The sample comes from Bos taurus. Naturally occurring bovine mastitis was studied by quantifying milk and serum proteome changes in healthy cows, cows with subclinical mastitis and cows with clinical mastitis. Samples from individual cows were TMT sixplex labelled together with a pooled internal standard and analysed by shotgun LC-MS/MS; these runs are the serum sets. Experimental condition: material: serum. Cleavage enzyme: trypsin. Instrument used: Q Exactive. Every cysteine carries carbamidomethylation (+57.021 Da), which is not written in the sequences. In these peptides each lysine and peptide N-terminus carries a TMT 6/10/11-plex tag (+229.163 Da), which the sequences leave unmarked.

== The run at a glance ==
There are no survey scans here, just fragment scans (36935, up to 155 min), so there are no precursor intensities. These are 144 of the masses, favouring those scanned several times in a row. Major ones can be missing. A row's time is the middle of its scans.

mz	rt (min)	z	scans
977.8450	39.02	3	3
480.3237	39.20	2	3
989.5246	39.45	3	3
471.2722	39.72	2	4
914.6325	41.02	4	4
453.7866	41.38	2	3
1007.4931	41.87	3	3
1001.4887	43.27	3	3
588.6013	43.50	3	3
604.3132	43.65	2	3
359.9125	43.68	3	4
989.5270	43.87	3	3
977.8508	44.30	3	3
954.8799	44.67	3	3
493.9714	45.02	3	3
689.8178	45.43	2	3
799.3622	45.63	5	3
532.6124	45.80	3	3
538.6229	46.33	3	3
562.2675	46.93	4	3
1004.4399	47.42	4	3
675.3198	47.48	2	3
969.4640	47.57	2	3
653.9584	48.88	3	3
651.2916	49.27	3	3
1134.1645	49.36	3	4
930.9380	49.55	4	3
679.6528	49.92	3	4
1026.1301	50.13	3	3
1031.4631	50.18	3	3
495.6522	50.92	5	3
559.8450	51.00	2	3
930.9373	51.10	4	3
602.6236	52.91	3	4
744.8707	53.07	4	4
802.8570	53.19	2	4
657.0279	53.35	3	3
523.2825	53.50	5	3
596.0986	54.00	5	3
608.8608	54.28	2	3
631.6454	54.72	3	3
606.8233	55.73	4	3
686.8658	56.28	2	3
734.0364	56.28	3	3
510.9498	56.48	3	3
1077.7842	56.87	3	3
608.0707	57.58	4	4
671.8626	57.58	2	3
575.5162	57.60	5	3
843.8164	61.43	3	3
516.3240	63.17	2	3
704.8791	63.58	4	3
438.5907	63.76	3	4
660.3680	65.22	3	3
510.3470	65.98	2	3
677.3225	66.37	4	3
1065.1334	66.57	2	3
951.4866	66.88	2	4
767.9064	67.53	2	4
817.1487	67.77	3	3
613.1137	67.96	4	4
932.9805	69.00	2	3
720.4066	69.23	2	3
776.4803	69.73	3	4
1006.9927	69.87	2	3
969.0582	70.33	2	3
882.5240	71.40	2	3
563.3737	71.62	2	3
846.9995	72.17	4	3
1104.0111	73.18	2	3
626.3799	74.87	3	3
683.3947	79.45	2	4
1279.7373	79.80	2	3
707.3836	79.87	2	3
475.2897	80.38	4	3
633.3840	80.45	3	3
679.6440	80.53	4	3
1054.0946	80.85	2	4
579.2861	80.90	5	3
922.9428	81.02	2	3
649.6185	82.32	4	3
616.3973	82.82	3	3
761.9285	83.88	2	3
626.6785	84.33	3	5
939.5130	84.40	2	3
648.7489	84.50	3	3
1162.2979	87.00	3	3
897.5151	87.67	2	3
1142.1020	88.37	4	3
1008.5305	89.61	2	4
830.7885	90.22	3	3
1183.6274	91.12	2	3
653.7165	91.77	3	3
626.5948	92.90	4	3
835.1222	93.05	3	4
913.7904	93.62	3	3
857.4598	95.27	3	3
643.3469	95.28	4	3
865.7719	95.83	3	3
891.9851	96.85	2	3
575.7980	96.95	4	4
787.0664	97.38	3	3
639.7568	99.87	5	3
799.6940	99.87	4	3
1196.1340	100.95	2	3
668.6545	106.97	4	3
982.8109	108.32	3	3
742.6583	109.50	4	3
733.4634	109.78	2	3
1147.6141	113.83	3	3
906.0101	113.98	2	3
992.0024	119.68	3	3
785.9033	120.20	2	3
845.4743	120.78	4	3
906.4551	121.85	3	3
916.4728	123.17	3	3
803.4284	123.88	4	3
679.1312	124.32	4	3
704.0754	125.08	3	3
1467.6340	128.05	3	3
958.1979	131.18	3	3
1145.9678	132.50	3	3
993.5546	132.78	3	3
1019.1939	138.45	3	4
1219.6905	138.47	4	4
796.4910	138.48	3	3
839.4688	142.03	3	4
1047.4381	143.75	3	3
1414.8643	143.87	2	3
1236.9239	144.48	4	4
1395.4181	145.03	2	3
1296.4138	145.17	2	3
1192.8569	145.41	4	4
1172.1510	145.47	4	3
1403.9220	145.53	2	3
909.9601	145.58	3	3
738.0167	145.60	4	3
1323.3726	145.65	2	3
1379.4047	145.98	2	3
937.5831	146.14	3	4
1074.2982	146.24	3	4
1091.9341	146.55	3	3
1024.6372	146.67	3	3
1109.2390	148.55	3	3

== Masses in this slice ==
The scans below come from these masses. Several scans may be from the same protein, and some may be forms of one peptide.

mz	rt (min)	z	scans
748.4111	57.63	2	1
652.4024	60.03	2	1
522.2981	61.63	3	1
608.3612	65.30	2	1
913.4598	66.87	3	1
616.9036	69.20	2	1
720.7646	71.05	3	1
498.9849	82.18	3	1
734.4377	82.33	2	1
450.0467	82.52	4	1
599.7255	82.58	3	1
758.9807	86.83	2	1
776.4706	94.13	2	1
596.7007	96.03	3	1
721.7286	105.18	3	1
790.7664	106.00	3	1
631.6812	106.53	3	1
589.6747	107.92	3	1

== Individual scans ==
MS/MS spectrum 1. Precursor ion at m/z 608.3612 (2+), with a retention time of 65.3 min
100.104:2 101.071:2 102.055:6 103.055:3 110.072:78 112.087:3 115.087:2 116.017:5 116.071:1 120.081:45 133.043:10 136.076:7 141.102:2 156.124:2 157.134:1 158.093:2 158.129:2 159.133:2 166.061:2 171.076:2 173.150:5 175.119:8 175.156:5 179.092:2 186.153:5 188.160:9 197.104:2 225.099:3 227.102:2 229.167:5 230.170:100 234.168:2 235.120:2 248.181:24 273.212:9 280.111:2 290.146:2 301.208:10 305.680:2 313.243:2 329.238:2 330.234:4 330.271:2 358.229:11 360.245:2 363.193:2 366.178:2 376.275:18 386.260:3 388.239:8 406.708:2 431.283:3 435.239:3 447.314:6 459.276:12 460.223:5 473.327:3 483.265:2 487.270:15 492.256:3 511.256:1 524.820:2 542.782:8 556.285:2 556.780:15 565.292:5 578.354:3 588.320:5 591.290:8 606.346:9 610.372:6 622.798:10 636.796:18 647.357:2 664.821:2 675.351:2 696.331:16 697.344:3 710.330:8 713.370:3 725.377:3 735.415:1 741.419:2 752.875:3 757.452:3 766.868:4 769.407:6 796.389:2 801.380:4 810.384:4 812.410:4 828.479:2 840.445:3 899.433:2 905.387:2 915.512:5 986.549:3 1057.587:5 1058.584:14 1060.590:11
Putative IDs: {"ASAFYAK": "almost certain"}
Peak identities:
cleaved tag 230.17
imm. F 120.08
y1 376.28
b3 459.28
b1 301.21
b4 606.35
a1 273.21
b2 388.24
imm. Y 136.08
b5 769.41
y2 447.31
y3 610.37
y6 915.51
b6 840.45
y4 757.45
a3 431.28
y5 828.48
a2 360.25

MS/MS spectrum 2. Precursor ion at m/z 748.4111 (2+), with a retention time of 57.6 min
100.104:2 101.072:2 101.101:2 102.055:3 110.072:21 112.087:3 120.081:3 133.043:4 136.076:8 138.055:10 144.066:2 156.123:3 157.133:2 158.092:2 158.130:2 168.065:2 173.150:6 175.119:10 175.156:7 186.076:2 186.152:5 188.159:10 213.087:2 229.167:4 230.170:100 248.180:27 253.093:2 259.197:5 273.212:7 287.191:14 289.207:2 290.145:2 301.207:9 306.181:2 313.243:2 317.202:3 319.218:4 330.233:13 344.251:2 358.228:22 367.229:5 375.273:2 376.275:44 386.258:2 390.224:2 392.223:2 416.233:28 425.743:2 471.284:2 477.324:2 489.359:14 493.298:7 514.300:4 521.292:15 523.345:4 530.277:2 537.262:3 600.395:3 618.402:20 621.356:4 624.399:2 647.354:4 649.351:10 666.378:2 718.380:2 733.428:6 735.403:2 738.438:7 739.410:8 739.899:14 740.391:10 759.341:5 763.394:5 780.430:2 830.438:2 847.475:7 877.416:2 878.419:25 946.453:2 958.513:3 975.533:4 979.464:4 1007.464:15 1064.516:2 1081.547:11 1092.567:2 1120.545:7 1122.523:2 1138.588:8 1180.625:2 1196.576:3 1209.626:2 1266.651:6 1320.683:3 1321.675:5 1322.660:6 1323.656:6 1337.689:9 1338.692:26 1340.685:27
Putative IDs: {"GAYQNDEIK": "almost certain"}
Peak identities:
cleaved tag 230.17
y1 376.28
b6 878.42
b2 358.23
y3 618.40
b3 521.29
b7 1007.46
prec-NH3^2+ 739.90
y2 489.36
b1 287.19
a2 330.23
b4 649.35
prec-H2O^2+ 739.41
y7 1138.59
imm. Y 136.08
a3 493.30
y5 847.48
b8 1120.55
y4 733.43
b5 763.39
a1 259.20
y6 975.53
a7 979.46
a4 621.36
y3-H2O 600.40
imm. E 102.06
imm. Q 101.07
a5 735.40
y8 1209.63
y5-NH3 830.44

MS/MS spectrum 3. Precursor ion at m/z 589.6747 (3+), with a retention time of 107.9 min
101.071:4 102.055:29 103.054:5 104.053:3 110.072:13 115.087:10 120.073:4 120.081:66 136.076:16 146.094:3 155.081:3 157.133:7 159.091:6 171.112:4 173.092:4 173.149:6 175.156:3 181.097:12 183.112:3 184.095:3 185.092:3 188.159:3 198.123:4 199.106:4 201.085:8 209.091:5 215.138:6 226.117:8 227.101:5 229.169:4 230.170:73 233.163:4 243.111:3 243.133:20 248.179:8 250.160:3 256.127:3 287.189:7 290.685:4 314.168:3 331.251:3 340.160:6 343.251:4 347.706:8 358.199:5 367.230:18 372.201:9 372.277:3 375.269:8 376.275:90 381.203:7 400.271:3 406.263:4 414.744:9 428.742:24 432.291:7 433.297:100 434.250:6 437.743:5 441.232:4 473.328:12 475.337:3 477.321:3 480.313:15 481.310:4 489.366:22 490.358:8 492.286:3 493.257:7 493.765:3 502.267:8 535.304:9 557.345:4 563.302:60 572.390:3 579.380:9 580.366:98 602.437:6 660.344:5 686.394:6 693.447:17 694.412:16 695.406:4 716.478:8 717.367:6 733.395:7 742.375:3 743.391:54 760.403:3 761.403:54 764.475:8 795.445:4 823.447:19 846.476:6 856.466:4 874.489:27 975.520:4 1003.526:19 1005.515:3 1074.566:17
Putative IDs: {"GFEPTLEALFGK": "almost certain"}
Peak identities:
y2 433.30
y3 580.37
y1 376.28
cleaved tag 230.17
imm. F 120.08
b3 563.30
b5 761.40
b5-H2O 743.39
imm. E 102.06
b6 874.49
int(LE) 243.13
b7 1003.53
y4 693.45
b8 1074.57
int(PT-H2O) 181.10
a3 535.30
int(EA) 201.09
y5 764.48
b1 287.19
int(TL) 215.14
int(EP-H2O) 209.09
int(EP) 227.10
b4 660.34
int(EA-CO) 173.09
a2 406.26
int(PT) 199.11
y3^2+ 290.69
int(EPTL) 441.23
b6-H2O 856.47
int(PT-CO) 171.11
int(LEA) 314.17

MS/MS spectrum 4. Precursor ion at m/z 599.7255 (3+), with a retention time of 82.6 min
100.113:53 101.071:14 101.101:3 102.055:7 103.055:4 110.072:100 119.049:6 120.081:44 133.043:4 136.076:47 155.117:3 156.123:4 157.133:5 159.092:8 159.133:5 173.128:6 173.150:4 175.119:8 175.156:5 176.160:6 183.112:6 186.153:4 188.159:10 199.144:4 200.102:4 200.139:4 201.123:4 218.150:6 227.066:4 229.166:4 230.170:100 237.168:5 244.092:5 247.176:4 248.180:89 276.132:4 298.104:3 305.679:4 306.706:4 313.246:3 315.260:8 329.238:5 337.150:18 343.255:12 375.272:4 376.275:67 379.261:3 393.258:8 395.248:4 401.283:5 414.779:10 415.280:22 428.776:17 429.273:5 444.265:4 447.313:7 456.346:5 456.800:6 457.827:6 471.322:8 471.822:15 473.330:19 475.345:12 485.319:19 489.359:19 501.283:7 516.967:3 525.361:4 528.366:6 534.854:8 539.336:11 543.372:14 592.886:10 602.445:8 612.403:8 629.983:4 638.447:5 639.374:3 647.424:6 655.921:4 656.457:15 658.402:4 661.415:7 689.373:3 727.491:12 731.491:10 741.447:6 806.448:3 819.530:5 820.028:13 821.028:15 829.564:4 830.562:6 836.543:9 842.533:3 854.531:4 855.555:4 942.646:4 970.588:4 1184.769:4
Putative IDs: {"IKEIIEHVK isolated at M+1": "almost certain"}
Peak identities:
imm. H 110.07
cleaved tag 230.17
y1 376.28
b3^2+ 415.28
b4^2+ 471.82
y2 475.35
b1 343.26
b6^2+ 592.89
y3 612.40
a1 315.26
b7^2+ 661.42
imm. E 102.06
b3 iso1 830.56
y4 741.45
b5^2+ 528.37
y5 854.53
y3^2+ 306.71
b3 829.56
b4 942.65
b6 1184.77

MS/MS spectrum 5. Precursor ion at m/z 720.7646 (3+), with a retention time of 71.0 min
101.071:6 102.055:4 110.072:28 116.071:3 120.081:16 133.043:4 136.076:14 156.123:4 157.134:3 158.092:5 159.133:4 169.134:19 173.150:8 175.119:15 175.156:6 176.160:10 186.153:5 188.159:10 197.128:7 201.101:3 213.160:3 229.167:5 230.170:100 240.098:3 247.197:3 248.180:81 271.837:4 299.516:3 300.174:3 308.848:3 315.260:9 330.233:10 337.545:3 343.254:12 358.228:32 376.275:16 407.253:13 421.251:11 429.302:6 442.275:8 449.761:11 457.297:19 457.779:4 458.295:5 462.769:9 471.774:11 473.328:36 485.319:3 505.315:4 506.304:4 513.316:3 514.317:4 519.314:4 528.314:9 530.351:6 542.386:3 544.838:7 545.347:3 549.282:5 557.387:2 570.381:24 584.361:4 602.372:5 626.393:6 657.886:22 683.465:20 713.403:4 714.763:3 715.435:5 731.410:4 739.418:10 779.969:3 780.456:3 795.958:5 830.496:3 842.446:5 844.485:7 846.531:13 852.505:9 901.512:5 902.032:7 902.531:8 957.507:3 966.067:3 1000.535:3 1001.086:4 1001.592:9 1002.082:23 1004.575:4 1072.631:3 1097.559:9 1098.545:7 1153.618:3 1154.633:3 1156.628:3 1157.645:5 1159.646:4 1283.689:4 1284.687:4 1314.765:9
Putative IDs: {"QVLLYPEKEEPK": "almost certain"}
Peak identities:
cleaved tag 230.17
y2 473.33
b1 358.23
b3 570.38
y7^2+ 657.89
b4 683.47
b2 457.30
y1 376.28
imm. Y 136.08
b5 846.53
a1 330.23
y8^2+ 739.42
y7 1314.77
y10^2+ 852.51
y11^2+ iso1 902.53
y5^2+ 544.84
b10^2+ 844.49
y11^2+ 902.03
a2 429.30
imm. Q 101.07
int(PEKEE) 842.45
y9^2+ 795.96
y3 602.37
imm. E 102.06
y3-H2O 584.36
y4 731.41
y4-H2O 713.40
prec-H2O^3+ 714.76
b9^2+ 779.97
a3 542.39
b7 1072.63

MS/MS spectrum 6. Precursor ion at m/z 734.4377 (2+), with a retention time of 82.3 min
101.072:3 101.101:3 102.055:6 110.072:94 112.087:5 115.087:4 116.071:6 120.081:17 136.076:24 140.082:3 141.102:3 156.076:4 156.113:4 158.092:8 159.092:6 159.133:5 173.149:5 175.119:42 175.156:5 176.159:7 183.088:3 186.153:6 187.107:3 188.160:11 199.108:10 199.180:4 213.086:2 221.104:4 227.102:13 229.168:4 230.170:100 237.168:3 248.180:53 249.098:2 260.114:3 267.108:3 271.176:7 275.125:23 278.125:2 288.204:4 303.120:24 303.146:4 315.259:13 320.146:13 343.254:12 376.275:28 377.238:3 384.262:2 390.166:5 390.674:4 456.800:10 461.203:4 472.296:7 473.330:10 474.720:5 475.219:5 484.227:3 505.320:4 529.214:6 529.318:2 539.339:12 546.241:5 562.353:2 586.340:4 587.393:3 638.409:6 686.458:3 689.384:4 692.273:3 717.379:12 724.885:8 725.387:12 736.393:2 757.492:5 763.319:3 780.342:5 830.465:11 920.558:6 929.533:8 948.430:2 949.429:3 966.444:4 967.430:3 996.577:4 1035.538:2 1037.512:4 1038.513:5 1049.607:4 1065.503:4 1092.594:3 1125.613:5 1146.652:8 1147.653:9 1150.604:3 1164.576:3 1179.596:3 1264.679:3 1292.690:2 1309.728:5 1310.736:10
Putative IDs: {"IEGGMLVYK": "almost certain"}
Peak identities:
cleaved tag 230.17
y1 376.28
imm. Y 136.08
a1 315.26
b1 343.25
b5 717.38
y2 539.34
b6 830.47
b7 929.53
b2 472.30
y3 638.41
imm. E 102.06
y8 1125.61
b4 586.34
y7 996.58
a5 689.38
b8 1092.59
b3 529.32

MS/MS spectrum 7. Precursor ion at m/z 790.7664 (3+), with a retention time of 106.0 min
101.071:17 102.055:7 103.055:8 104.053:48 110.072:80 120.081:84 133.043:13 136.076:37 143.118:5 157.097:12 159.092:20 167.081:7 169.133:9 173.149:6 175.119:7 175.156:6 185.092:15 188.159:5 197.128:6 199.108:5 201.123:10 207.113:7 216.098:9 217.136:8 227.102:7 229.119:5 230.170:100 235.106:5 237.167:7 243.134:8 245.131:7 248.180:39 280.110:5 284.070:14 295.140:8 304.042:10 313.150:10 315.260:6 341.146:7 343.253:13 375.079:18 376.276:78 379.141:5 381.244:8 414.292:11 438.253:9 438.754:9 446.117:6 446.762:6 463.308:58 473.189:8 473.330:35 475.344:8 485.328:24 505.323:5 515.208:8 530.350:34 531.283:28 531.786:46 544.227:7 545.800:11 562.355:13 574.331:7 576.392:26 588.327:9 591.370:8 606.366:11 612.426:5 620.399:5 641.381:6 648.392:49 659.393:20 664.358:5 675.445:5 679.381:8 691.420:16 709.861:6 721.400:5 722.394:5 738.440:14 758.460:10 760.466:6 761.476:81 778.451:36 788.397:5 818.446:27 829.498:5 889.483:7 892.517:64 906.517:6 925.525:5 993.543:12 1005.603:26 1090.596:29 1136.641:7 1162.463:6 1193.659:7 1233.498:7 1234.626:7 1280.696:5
Putative IDs: {"LAAYLMLMGSPSQSDISK": "almost certain"}
Peak identities:
cleaved tag 230.17
b5 761.48
y1 376.28
b6 892.52
y2 463.31
b4 648.39
imm. M 104.05
imm. Y 136.08
y5 778.45
y8 1090.60
b7 1005.60
y3 576.39
b3 485.33
imm. Q 101.07
y4 691.42
b1 343.25
y7 993.54
b2 414.29
y8^2+ 545.80
int(PSQ) 313.15
int(PSQ-H2O) 295.14
int(PSQSD) 515.21
b8 1136.64
y6-NH3 889.48
b9 1193.66
y6 906.52
a1 315.26
a4 620.40
b10 1280.70
Likely interfering peptide: LFTFHADICTLPDTEK (3+, m/z 789.42): b3 591.37, y3 606.37, b4 738.44, y5 818.45

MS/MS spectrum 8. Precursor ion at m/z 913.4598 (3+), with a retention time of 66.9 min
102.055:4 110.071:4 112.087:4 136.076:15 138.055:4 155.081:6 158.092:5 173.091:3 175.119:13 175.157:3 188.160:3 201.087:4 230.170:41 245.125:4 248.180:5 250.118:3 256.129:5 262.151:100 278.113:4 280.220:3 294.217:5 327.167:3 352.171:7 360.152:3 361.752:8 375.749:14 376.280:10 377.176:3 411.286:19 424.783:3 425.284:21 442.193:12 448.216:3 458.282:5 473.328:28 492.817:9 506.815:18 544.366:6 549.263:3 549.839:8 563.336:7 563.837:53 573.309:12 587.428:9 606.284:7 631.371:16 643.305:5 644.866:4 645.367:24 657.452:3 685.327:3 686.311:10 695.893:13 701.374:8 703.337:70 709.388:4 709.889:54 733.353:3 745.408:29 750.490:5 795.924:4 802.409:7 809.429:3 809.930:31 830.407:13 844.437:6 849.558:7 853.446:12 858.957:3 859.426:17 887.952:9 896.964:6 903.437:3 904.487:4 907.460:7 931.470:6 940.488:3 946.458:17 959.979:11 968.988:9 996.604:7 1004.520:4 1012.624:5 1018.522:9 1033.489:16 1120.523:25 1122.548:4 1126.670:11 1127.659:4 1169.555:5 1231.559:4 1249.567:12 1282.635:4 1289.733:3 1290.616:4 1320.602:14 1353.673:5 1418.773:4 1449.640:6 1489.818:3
Putative IDs: {"KYVYNYEAESSSGVPGTADSR": "almost certain"}
Peak identities:
y2 262.15
y7 703.34
b7^2+ 709.89
b5^2+ 563.84
cleaved tag 230.17
b9^2+ 809.93
b8^2+ 745.41
y12 1120.52
b6^2+ 645.37
b3^2+ 425.28
b4^2+ 506.82
y10 946.46
y9 859.43
y11 1033.49
imm. Y 136.08
y14 1320.60
b2^2+ 375.75
y1 175.12
int(PGTAD) 442.19
b10^2+ 853.45
y13 1249.57
b5 1126.67
b13-H2O^2+ 959.98
y7-NH3 686.31
b14^2+ 1018.52
b1 587.43
b11-H2O^2+ 887.95
b13^2+ 968.99
b7-NH3^2+ 701.37
b3 849.56
y7^2+ 352.17
y6 606.28
y8 802.41
prec-H2O^3+ 907.46
b10-H2O^2+ 844.44
int(PG) 155.08
b12-H2O^2+ 931.47
b11^2+ 896.96
y15 1449.64
b2 750.49
b4 1012.62
b1^2+ 294.22
int(PGT) 256.13
y1-NH3 158.09
b7 1418.77
imm. R-NH3 112.09
int(EA) 201.09
y13-H2O 1231.56
int(YN) 278.11
imm. E 102.06
y2-NH3 245.13
b20^2+ 1282.64
y4 448.22
y3 377.18
y7-H2O 685.33
b6 1289.73
y5 549.26
int(TA) 173.09
int(YN-CO) 250.12
b8 1489.82
int(PGTA) 327.17
y3-NH3 360.15

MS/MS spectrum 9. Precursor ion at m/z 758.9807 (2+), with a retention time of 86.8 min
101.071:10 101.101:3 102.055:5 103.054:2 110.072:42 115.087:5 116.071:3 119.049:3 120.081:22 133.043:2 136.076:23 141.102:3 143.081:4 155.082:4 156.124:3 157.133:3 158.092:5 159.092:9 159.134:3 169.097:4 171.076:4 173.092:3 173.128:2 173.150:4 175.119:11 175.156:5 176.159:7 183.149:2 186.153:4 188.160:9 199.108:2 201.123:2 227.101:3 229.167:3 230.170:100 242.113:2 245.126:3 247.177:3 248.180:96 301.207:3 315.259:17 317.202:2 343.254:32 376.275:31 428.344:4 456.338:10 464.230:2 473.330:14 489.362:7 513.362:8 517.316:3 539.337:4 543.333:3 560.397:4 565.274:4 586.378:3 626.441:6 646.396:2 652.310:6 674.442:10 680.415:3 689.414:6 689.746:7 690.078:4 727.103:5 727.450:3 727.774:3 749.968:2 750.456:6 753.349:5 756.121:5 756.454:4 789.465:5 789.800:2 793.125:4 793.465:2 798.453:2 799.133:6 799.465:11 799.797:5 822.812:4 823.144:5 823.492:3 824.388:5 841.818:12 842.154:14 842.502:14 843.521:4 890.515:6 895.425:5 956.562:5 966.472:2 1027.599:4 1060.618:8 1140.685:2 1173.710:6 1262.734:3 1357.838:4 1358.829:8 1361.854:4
Putative IDs: {"LIGLTDNALK isolated at M+1": "almost certain"}
Peak identities:
cleaved tag 230.17
b1 343.25
y1 376.28
a1 315.26
b2 456.34
y4 674.44
b3 513.36
y8 1060.62
y2 489.36
y9 1173.71
b4 626.44
y6 890.52
b7 956.56
y5 789.47
y3 560.40
b8 1027.60
a2 428.34
prec-NH3^2+ 749.97
b9 1140.69

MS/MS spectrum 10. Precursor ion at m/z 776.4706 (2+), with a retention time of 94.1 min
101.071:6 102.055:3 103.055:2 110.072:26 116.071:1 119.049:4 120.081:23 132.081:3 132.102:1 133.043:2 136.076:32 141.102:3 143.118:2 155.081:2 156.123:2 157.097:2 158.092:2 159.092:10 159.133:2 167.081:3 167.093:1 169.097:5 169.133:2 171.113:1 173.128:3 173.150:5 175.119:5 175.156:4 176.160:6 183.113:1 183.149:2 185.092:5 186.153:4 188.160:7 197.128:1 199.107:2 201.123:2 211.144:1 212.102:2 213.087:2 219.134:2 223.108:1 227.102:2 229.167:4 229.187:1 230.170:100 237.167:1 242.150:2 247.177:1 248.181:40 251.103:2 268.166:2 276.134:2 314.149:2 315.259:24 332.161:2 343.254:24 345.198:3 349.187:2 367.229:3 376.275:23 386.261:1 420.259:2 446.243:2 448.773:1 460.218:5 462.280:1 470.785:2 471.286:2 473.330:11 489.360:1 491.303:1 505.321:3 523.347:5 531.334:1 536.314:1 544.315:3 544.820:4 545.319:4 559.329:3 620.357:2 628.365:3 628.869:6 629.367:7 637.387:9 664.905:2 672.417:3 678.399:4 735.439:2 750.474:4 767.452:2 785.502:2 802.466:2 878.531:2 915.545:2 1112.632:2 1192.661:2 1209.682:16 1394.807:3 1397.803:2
Putative IDs: {"IPSFQINFK": "almost certain"}
Peak identities:
cleaved tag 230.17
b1 343.25
a1 315.26
y1 376.28
imm. F 120.08
y8 1209.68
y3 637.39
imm. Q 101.07
int(PSFQ) 460.22
y2 523.35
y4 750.47
y4-NH3^2+ 367.23
int(PSF-H2O) 314.15
b5 802.47
y5 878.53
int(PSF) 332.16
y8-NH3 1192.66
y7 1112.63
b6 915.55
y3-NH3 620.36

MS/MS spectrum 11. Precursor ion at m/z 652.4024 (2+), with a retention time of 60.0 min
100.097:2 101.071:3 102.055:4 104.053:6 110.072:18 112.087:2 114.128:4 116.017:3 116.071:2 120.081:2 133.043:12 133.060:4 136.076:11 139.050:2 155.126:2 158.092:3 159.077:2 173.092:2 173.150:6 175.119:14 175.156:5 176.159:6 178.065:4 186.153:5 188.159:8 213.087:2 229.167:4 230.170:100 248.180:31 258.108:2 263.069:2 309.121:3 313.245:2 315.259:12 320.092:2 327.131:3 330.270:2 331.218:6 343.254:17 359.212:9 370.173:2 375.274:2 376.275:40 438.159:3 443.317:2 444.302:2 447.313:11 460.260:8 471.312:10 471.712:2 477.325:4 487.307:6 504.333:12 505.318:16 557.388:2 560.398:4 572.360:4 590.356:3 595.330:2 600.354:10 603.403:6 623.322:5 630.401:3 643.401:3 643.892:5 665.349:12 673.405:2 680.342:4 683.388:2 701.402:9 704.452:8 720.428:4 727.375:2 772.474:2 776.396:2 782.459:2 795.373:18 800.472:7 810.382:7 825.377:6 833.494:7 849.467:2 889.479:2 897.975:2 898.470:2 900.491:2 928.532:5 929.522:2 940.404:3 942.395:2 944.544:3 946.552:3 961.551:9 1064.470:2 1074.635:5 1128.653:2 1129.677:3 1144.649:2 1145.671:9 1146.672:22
Putative IDs: {"LQETVQK": "almost certain"}
Peak identities:
cleaved tag 230.17
y1 376.28
b1 343.25
a1 315.26
y2 504.33
b2 471.31
b3 600.35
b4 701.40
y6 961.55
y4 704.45
y5 833.49
b5 800.47
y2-NH3 487.31
y3 603.40
prec-NH3^2+ 643.89
b6 928.53
imm. E 102.06
a3 572.36
imm. Q 101.07
prec-H2O^2+ 643.40
a4 673.41
a5 772.47
b4-H2O 683.39
a2 443.32
b5-H2O 782.46

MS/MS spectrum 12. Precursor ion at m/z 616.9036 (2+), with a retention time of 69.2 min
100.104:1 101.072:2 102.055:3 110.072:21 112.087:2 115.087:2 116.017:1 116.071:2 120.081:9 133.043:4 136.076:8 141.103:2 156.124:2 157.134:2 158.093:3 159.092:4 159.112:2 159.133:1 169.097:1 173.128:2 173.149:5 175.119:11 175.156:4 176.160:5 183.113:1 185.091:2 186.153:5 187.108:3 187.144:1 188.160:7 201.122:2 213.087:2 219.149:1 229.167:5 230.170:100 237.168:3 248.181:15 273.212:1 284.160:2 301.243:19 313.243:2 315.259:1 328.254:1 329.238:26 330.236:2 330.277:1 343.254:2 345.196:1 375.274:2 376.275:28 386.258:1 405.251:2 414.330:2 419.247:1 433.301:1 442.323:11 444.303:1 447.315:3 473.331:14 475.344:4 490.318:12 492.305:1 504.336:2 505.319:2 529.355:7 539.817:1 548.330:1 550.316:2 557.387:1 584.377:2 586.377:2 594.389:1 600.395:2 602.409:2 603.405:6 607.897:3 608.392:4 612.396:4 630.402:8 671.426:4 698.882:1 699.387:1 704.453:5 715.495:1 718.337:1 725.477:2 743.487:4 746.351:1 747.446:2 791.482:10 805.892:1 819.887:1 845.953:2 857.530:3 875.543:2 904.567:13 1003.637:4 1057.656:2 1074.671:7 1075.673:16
Putative IDs: {"VLSTINK": "almost certain"}
Peak identities:
cleaved tag 230.17
y1 376.28
b1 329.24
a1 301.24
y6 904.57
y2 490.32
b2 442.32
y5 791.48
b4 630.40
b3 529.36
y3 603.41
y4 704.45
b5 743.49
b4-H2O 612.40
prec-NH3^2+ 608.39
b6 857.53
prec-H2O^2+ 607.90
a4 602.41
a2 414.33
b5-H2O 725.48
y3-NH3 586.38
a5 715.50

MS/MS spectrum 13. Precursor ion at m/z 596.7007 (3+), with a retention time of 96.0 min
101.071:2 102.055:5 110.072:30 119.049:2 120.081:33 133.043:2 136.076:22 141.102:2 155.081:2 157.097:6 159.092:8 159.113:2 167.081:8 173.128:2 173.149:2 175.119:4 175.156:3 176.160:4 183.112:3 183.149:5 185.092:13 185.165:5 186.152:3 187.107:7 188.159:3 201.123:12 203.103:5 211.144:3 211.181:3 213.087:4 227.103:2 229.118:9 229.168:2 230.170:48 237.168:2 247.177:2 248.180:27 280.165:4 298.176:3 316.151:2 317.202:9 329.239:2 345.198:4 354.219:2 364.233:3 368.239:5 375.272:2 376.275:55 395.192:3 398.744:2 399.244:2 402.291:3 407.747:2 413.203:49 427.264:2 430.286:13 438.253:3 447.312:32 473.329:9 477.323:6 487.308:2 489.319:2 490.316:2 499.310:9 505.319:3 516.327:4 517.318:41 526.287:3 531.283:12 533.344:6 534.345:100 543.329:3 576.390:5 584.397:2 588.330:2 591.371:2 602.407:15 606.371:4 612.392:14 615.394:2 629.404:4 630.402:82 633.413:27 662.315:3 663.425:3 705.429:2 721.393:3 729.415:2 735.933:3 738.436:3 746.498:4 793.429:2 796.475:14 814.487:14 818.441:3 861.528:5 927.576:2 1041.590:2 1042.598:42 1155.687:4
Putative IDs: {"SISLPSLDLVSAK": "almost certain"}
Peak identities:
y3 534.35
b4 630.40
y1 376.28
int(PSLD) 413.20
cleaved tag 230.17
b8 1042.60
b3 517.32
y2 447.31
y4 633.41
a4 602.41
b4-H2O 612.39
b6-H2O 796.48
b6 814.49
int(PS) 185.09
b2 430.29
int(IS) 201.12
b3-H2O 499.31
b1 317.20
int(LD) 229.12
int(PS-H2O) 167.08
int(VS) 187.11
int(PS-CO) 157.10
y6 861.53
int(LP-CO) 183.15
b9 1155.69
y5 746.50
int(SLP-H2O) 280.17
a2 402.29
int(PSLDL) 526.29
int(SLP) 298.18
int(IS-H2O) 183.11
int(LP) 211.14
int(VS-CO) 159.11
int(SLD) 316.15
b7 927.58
int(IS-CO) 173.13
a3 489.32

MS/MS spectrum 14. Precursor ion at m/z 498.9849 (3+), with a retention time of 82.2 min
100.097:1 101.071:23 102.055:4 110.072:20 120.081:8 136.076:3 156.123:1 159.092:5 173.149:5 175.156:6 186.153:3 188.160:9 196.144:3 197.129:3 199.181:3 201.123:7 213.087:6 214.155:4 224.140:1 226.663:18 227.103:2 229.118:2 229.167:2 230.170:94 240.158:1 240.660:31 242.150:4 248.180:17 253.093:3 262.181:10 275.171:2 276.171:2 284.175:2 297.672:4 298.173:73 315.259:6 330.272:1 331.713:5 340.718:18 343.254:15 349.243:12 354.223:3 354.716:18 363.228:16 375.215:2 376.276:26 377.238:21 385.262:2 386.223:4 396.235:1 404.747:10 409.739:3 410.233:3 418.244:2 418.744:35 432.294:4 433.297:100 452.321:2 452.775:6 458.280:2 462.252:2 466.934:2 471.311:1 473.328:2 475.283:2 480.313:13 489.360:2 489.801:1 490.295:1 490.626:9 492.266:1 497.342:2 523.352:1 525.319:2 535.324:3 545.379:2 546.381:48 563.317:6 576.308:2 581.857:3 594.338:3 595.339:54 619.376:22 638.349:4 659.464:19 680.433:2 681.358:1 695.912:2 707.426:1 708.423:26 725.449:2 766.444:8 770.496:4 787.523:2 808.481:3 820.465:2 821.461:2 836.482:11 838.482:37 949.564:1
Putative IDs: {"LHDLQLLGK": "almost certain"}
Peak identities:
y2 433.30
cleaved tag 230.17
b3^2+ 298.17
b3 595.34
y3 546.38
b5^2+ 418.74
b2^2+ 240.66
b4 708.42
y1 376.28
imm. Q 101.07
imm. H 110.07
y4 659.46
b4^2+ 354.72
b1 343.25
b2 480.31
b5 836.48
int(DL-CO) 201.12
a1 315.26
y5-NH3 770.50
int(LQ) 242.15
int(LQ-CO) 214.16
b5-NH3^2+ 410.23
b5-H2O^2+ 409.74
int(HD) 253.09
int(DL) 229.12
a2 452.32
a4 680.43
y5 787.52
b6^2+ 475.28
b6 949.56

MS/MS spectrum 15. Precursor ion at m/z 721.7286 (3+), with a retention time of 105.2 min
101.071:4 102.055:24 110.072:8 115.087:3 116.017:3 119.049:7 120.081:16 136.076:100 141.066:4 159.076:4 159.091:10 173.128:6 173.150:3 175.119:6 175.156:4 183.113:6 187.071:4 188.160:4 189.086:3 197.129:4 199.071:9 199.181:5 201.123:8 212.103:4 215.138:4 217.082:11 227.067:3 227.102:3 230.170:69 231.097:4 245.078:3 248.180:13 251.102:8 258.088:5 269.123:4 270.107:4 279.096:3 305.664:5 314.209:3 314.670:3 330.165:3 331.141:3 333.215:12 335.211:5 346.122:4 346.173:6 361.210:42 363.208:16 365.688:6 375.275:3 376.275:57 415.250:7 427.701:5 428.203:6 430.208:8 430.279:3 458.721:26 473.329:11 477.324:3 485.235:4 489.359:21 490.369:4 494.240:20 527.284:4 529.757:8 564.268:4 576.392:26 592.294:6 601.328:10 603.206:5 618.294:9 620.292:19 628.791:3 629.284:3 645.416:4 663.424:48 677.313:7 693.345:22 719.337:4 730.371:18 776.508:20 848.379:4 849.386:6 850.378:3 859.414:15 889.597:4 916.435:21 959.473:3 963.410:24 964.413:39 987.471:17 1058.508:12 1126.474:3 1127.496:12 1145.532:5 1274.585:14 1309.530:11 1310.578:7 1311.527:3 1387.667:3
Putative IDs: {"ANWEEGAASELLSSLK": "almost certain"}
Peak identities:
cleaved tag 230.17
y1 376.28
y4 663.42
y3 576.39
imm. E 102.06
y2 489.36
b6 916.44
y5 776.51
b4 730.37
b7 987.47
b5 859.41
b10 1274.59
b8 1058.51
imm. W 159.09
b3 601.33
b2 415.25
b9 1145.53
y6 889.60
y4-H2O 645.42
int(SEL) 330.17
b11 1387.67
a7 959.47
int(LLS) 314.21

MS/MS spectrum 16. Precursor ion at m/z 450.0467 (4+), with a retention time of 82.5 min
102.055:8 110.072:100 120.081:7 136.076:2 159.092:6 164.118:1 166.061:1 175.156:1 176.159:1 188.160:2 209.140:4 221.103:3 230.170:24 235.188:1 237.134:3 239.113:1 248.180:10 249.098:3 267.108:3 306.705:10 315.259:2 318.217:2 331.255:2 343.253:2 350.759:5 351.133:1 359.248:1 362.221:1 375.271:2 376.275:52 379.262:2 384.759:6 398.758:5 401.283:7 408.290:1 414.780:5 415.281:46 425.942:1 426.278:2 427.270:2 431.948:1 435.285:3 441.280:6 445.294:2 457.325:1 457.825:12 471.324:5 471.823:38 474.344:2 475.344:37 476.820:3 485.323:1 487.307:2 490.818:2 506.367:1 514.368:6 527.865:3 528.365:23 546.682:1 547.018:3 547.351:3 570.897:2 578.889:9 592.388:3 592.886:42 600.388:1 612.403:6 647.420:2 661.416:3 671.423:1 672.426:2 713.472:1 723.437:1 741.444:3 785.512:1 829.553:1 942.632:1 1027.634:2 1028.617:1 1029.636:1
Putative IDs: {"IKEIIEHVK isolated at M+1": "almost certain"}
Peak identities:
imm. H 110.07
y1 376.28
b3^2+ 415.28
b6^2+ 592.89
b4^2+ 471.82
y2 475.34
cleaved tag 230.17
b5^2+ 528.37
y3^2+ 306.71
imm. E 102.06
y3 612.40
b7^3+ 441.28
b2^2+ 350.76
int(HV-CO) 209.14
b7^2+ 661.42
int(EH) 267.11
y4 741.44
int(EH-H2O) 249.10
int(HV) 237.13
b1 343.25
a1 315.26
prec-H2O^4+ 445.29
int(KE) 487.31
b3 829.55
y4-H2O^2+ 362.22
int(KEI) 600.39
b4 942.63
y4-H2O 723.44
int(KEII) 713.47
y1-NH3 359.25
int(EH-CO) 239.11

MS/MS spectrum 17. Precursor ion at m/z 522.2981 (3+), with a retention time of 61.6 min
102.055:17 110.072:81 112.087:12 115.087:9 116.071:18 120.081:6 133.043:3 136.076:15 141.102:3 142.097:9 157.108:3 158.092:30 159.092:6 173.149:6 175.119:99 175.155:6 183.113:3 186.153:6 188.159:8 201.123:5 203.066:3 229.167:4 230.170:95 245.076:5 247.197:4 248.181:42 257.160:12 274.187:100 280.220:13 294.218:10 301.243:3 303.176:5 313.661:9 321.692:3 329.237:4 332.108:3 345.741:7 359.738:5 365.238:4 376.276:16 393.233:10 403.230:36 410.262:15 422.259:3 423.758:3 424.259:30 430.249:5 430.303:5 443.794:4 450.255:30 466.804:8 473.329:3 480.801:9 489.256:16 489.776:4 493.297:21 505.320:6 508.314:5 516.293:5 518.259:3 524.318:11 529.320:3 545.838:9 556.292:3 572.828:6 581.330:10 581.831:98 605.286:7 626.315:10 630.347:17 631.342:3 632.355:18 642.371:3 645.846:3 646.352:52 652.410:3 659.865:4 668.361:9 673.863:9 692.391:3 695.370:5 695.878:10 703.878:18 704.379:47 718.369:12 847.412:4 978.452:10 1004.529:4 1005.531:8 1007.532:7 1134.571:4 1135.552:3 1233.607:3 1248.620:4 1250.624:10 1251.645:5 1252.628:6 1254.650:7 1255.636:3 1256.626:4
Putative IDs: {"KMELSDEVR": "almost certain"}
Peak identities:
y2 274.19
y1 175.12
b6^2+ 581.83
cleaved tag 230.17
b7^2+ 646.35
y3 403.23
b3^2+ 424.26
y1-NH3 158.09
imm. E 102.06
y6 718.37
imm. R-NH3 112.09
y2-NH3 257.16
b5^2+ 524.32
y8 978.45
b1^2+ 294.22
b4^2+ 480.80
y5 605.29
b6-H2O^2+ 572.83
prec-H2O^3+ 516.29
b2^2+ 359.74
int(LS) 201.12
int(DE) 245.08
y7 847.41
int(LS-H2O) 183.11
y4 518.26
int(SD) 203.07
y1-H2O 157.11
int(SDE) 332.11

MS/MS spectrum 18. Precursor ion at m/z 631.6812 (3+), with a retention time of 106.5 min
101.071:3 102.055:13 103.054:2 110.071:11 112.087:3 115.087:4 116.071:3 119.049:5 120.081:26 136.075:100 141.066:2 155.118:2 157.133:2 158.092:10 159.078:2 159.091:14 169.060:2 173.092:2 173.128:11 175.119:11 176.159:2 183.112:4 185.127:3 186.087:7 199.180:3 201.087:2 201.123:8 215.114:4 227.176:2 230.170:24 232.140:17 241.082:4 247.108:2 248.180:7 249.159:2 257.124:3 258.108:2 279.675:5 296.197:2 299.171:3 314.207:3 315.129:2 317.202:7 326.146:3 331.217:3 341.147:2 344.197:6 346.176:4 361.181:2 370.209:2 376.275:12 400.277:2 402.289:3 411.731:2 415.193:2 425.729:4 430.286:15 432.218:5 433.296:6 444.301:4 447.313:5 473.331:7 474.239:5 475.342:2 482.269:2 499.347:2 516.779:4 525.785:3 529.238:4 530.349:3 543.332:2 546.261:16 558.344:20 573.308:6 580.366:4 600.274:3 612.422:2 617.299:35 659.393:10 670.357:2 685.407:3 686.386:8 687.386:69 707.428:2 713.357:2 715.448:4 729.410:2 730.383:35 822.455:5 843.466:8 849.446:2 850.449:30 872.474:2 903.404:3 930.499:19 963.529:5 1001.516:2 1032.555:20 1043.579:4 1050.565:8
Putative IDs: {"SLQEYLSILANAEGR": "almost certain"}
Peak identities:
imm. Y 136.08
b4 687.39
y7 730.38
y6 617.30
b5 850.45
cleaved tag 230.17
b3 558.34
b7-H2O 1032.56
y9 930.50
y2 232.14
y5 546.26
b2 430.29
imm. E 102.06
int(LS-CO) 173.13
y1 175.12
a4 659.39
y1-NH3 158.09
b7 1050.57
y8 843.47
int(LS) 201.12
b1 317.20
int(AN) 186.09
y4 432.22
a5 822.46
b6 963.53
y2-NH3 215.11
y10 1043.58
int(LS-H2O) 183.11
y5-NH3 529.24
imm. Q 101.07
imm. R-NH3 112.09
int(ANA) 257.12
int(LA) 185.13
a2 402.29
a3 530.35
int(LAN) 299.17
int(IL-CO) 199.18
y6-NH3 600.27
int(LSI) 314.21
int(IL) 227.18
y3 361.18
int(LA-CO) 157.13
y7-NH3 713.36
int(NAE) 315.13
int(LANA) 370.21
int(AE) 201.09
int(AE-CO) 173.09
y4-NH3 415.19
int(QE) 258.11
int(LSI-H2O) 296.20
b4-NH3 670.36

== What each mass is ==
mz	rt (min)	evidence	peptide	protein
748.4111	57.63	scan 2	GAYQNDEIK	APOB
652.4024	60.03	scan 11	LQETVQK	APOB
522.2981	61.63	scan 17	KMELSDEVR	APOB
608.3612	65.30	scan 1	ASAFYAK	APOB
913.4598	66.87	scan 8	KYVYNYEAESSSGVPGTADSR	APOB
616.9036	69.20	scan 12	VLSTINK	APOB
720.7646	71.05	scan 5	QVLLYPEKEEPK	APOB
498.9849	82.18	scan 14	LHDLQLLGK	APOB
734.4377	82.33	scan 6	IEGGMLVYK	APOB
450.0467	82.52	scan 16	IKEIIEHVK isolated at M+1	APOB
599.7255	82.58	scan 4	IKEIIEHVK isolated at M+1	APOB
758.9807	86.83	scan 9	LIGLTDNALK isolated at M+1	APOB
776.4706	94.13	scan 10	IPSFQINFK	APOB
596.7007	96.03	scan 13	SISLPSLDLVSAK	APOB
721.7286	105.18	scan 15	ANWEEGAASELLSSLK	APOB
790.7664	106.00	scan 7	LAAYLMLMGSPSQSDISK	APOB
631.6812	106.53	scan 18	SLQEYLSILANAEGR	APOB
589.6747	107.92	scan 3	GFEPTLEALFGK	APOB

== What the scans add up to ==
- Scans 1, 2, 3, 4, 5, 6, 7, 8, 9, 10, 11, 12, 13, 14, 15, 16, 17 and 18: 17 peptides of Apolipoprotein B (APOB, E1BNR0). These scans cover residues 48-68, 137-148, 530-538, 556-573, 639-651, 693-704, 786-794, 1489-1495, 1826-1834, 2301-2309, 2361-2367, 2384-2393, 2617-2625, 3314-3320, 3928-3936, 4049-4064 and 4449-4463 of its 4567 residues.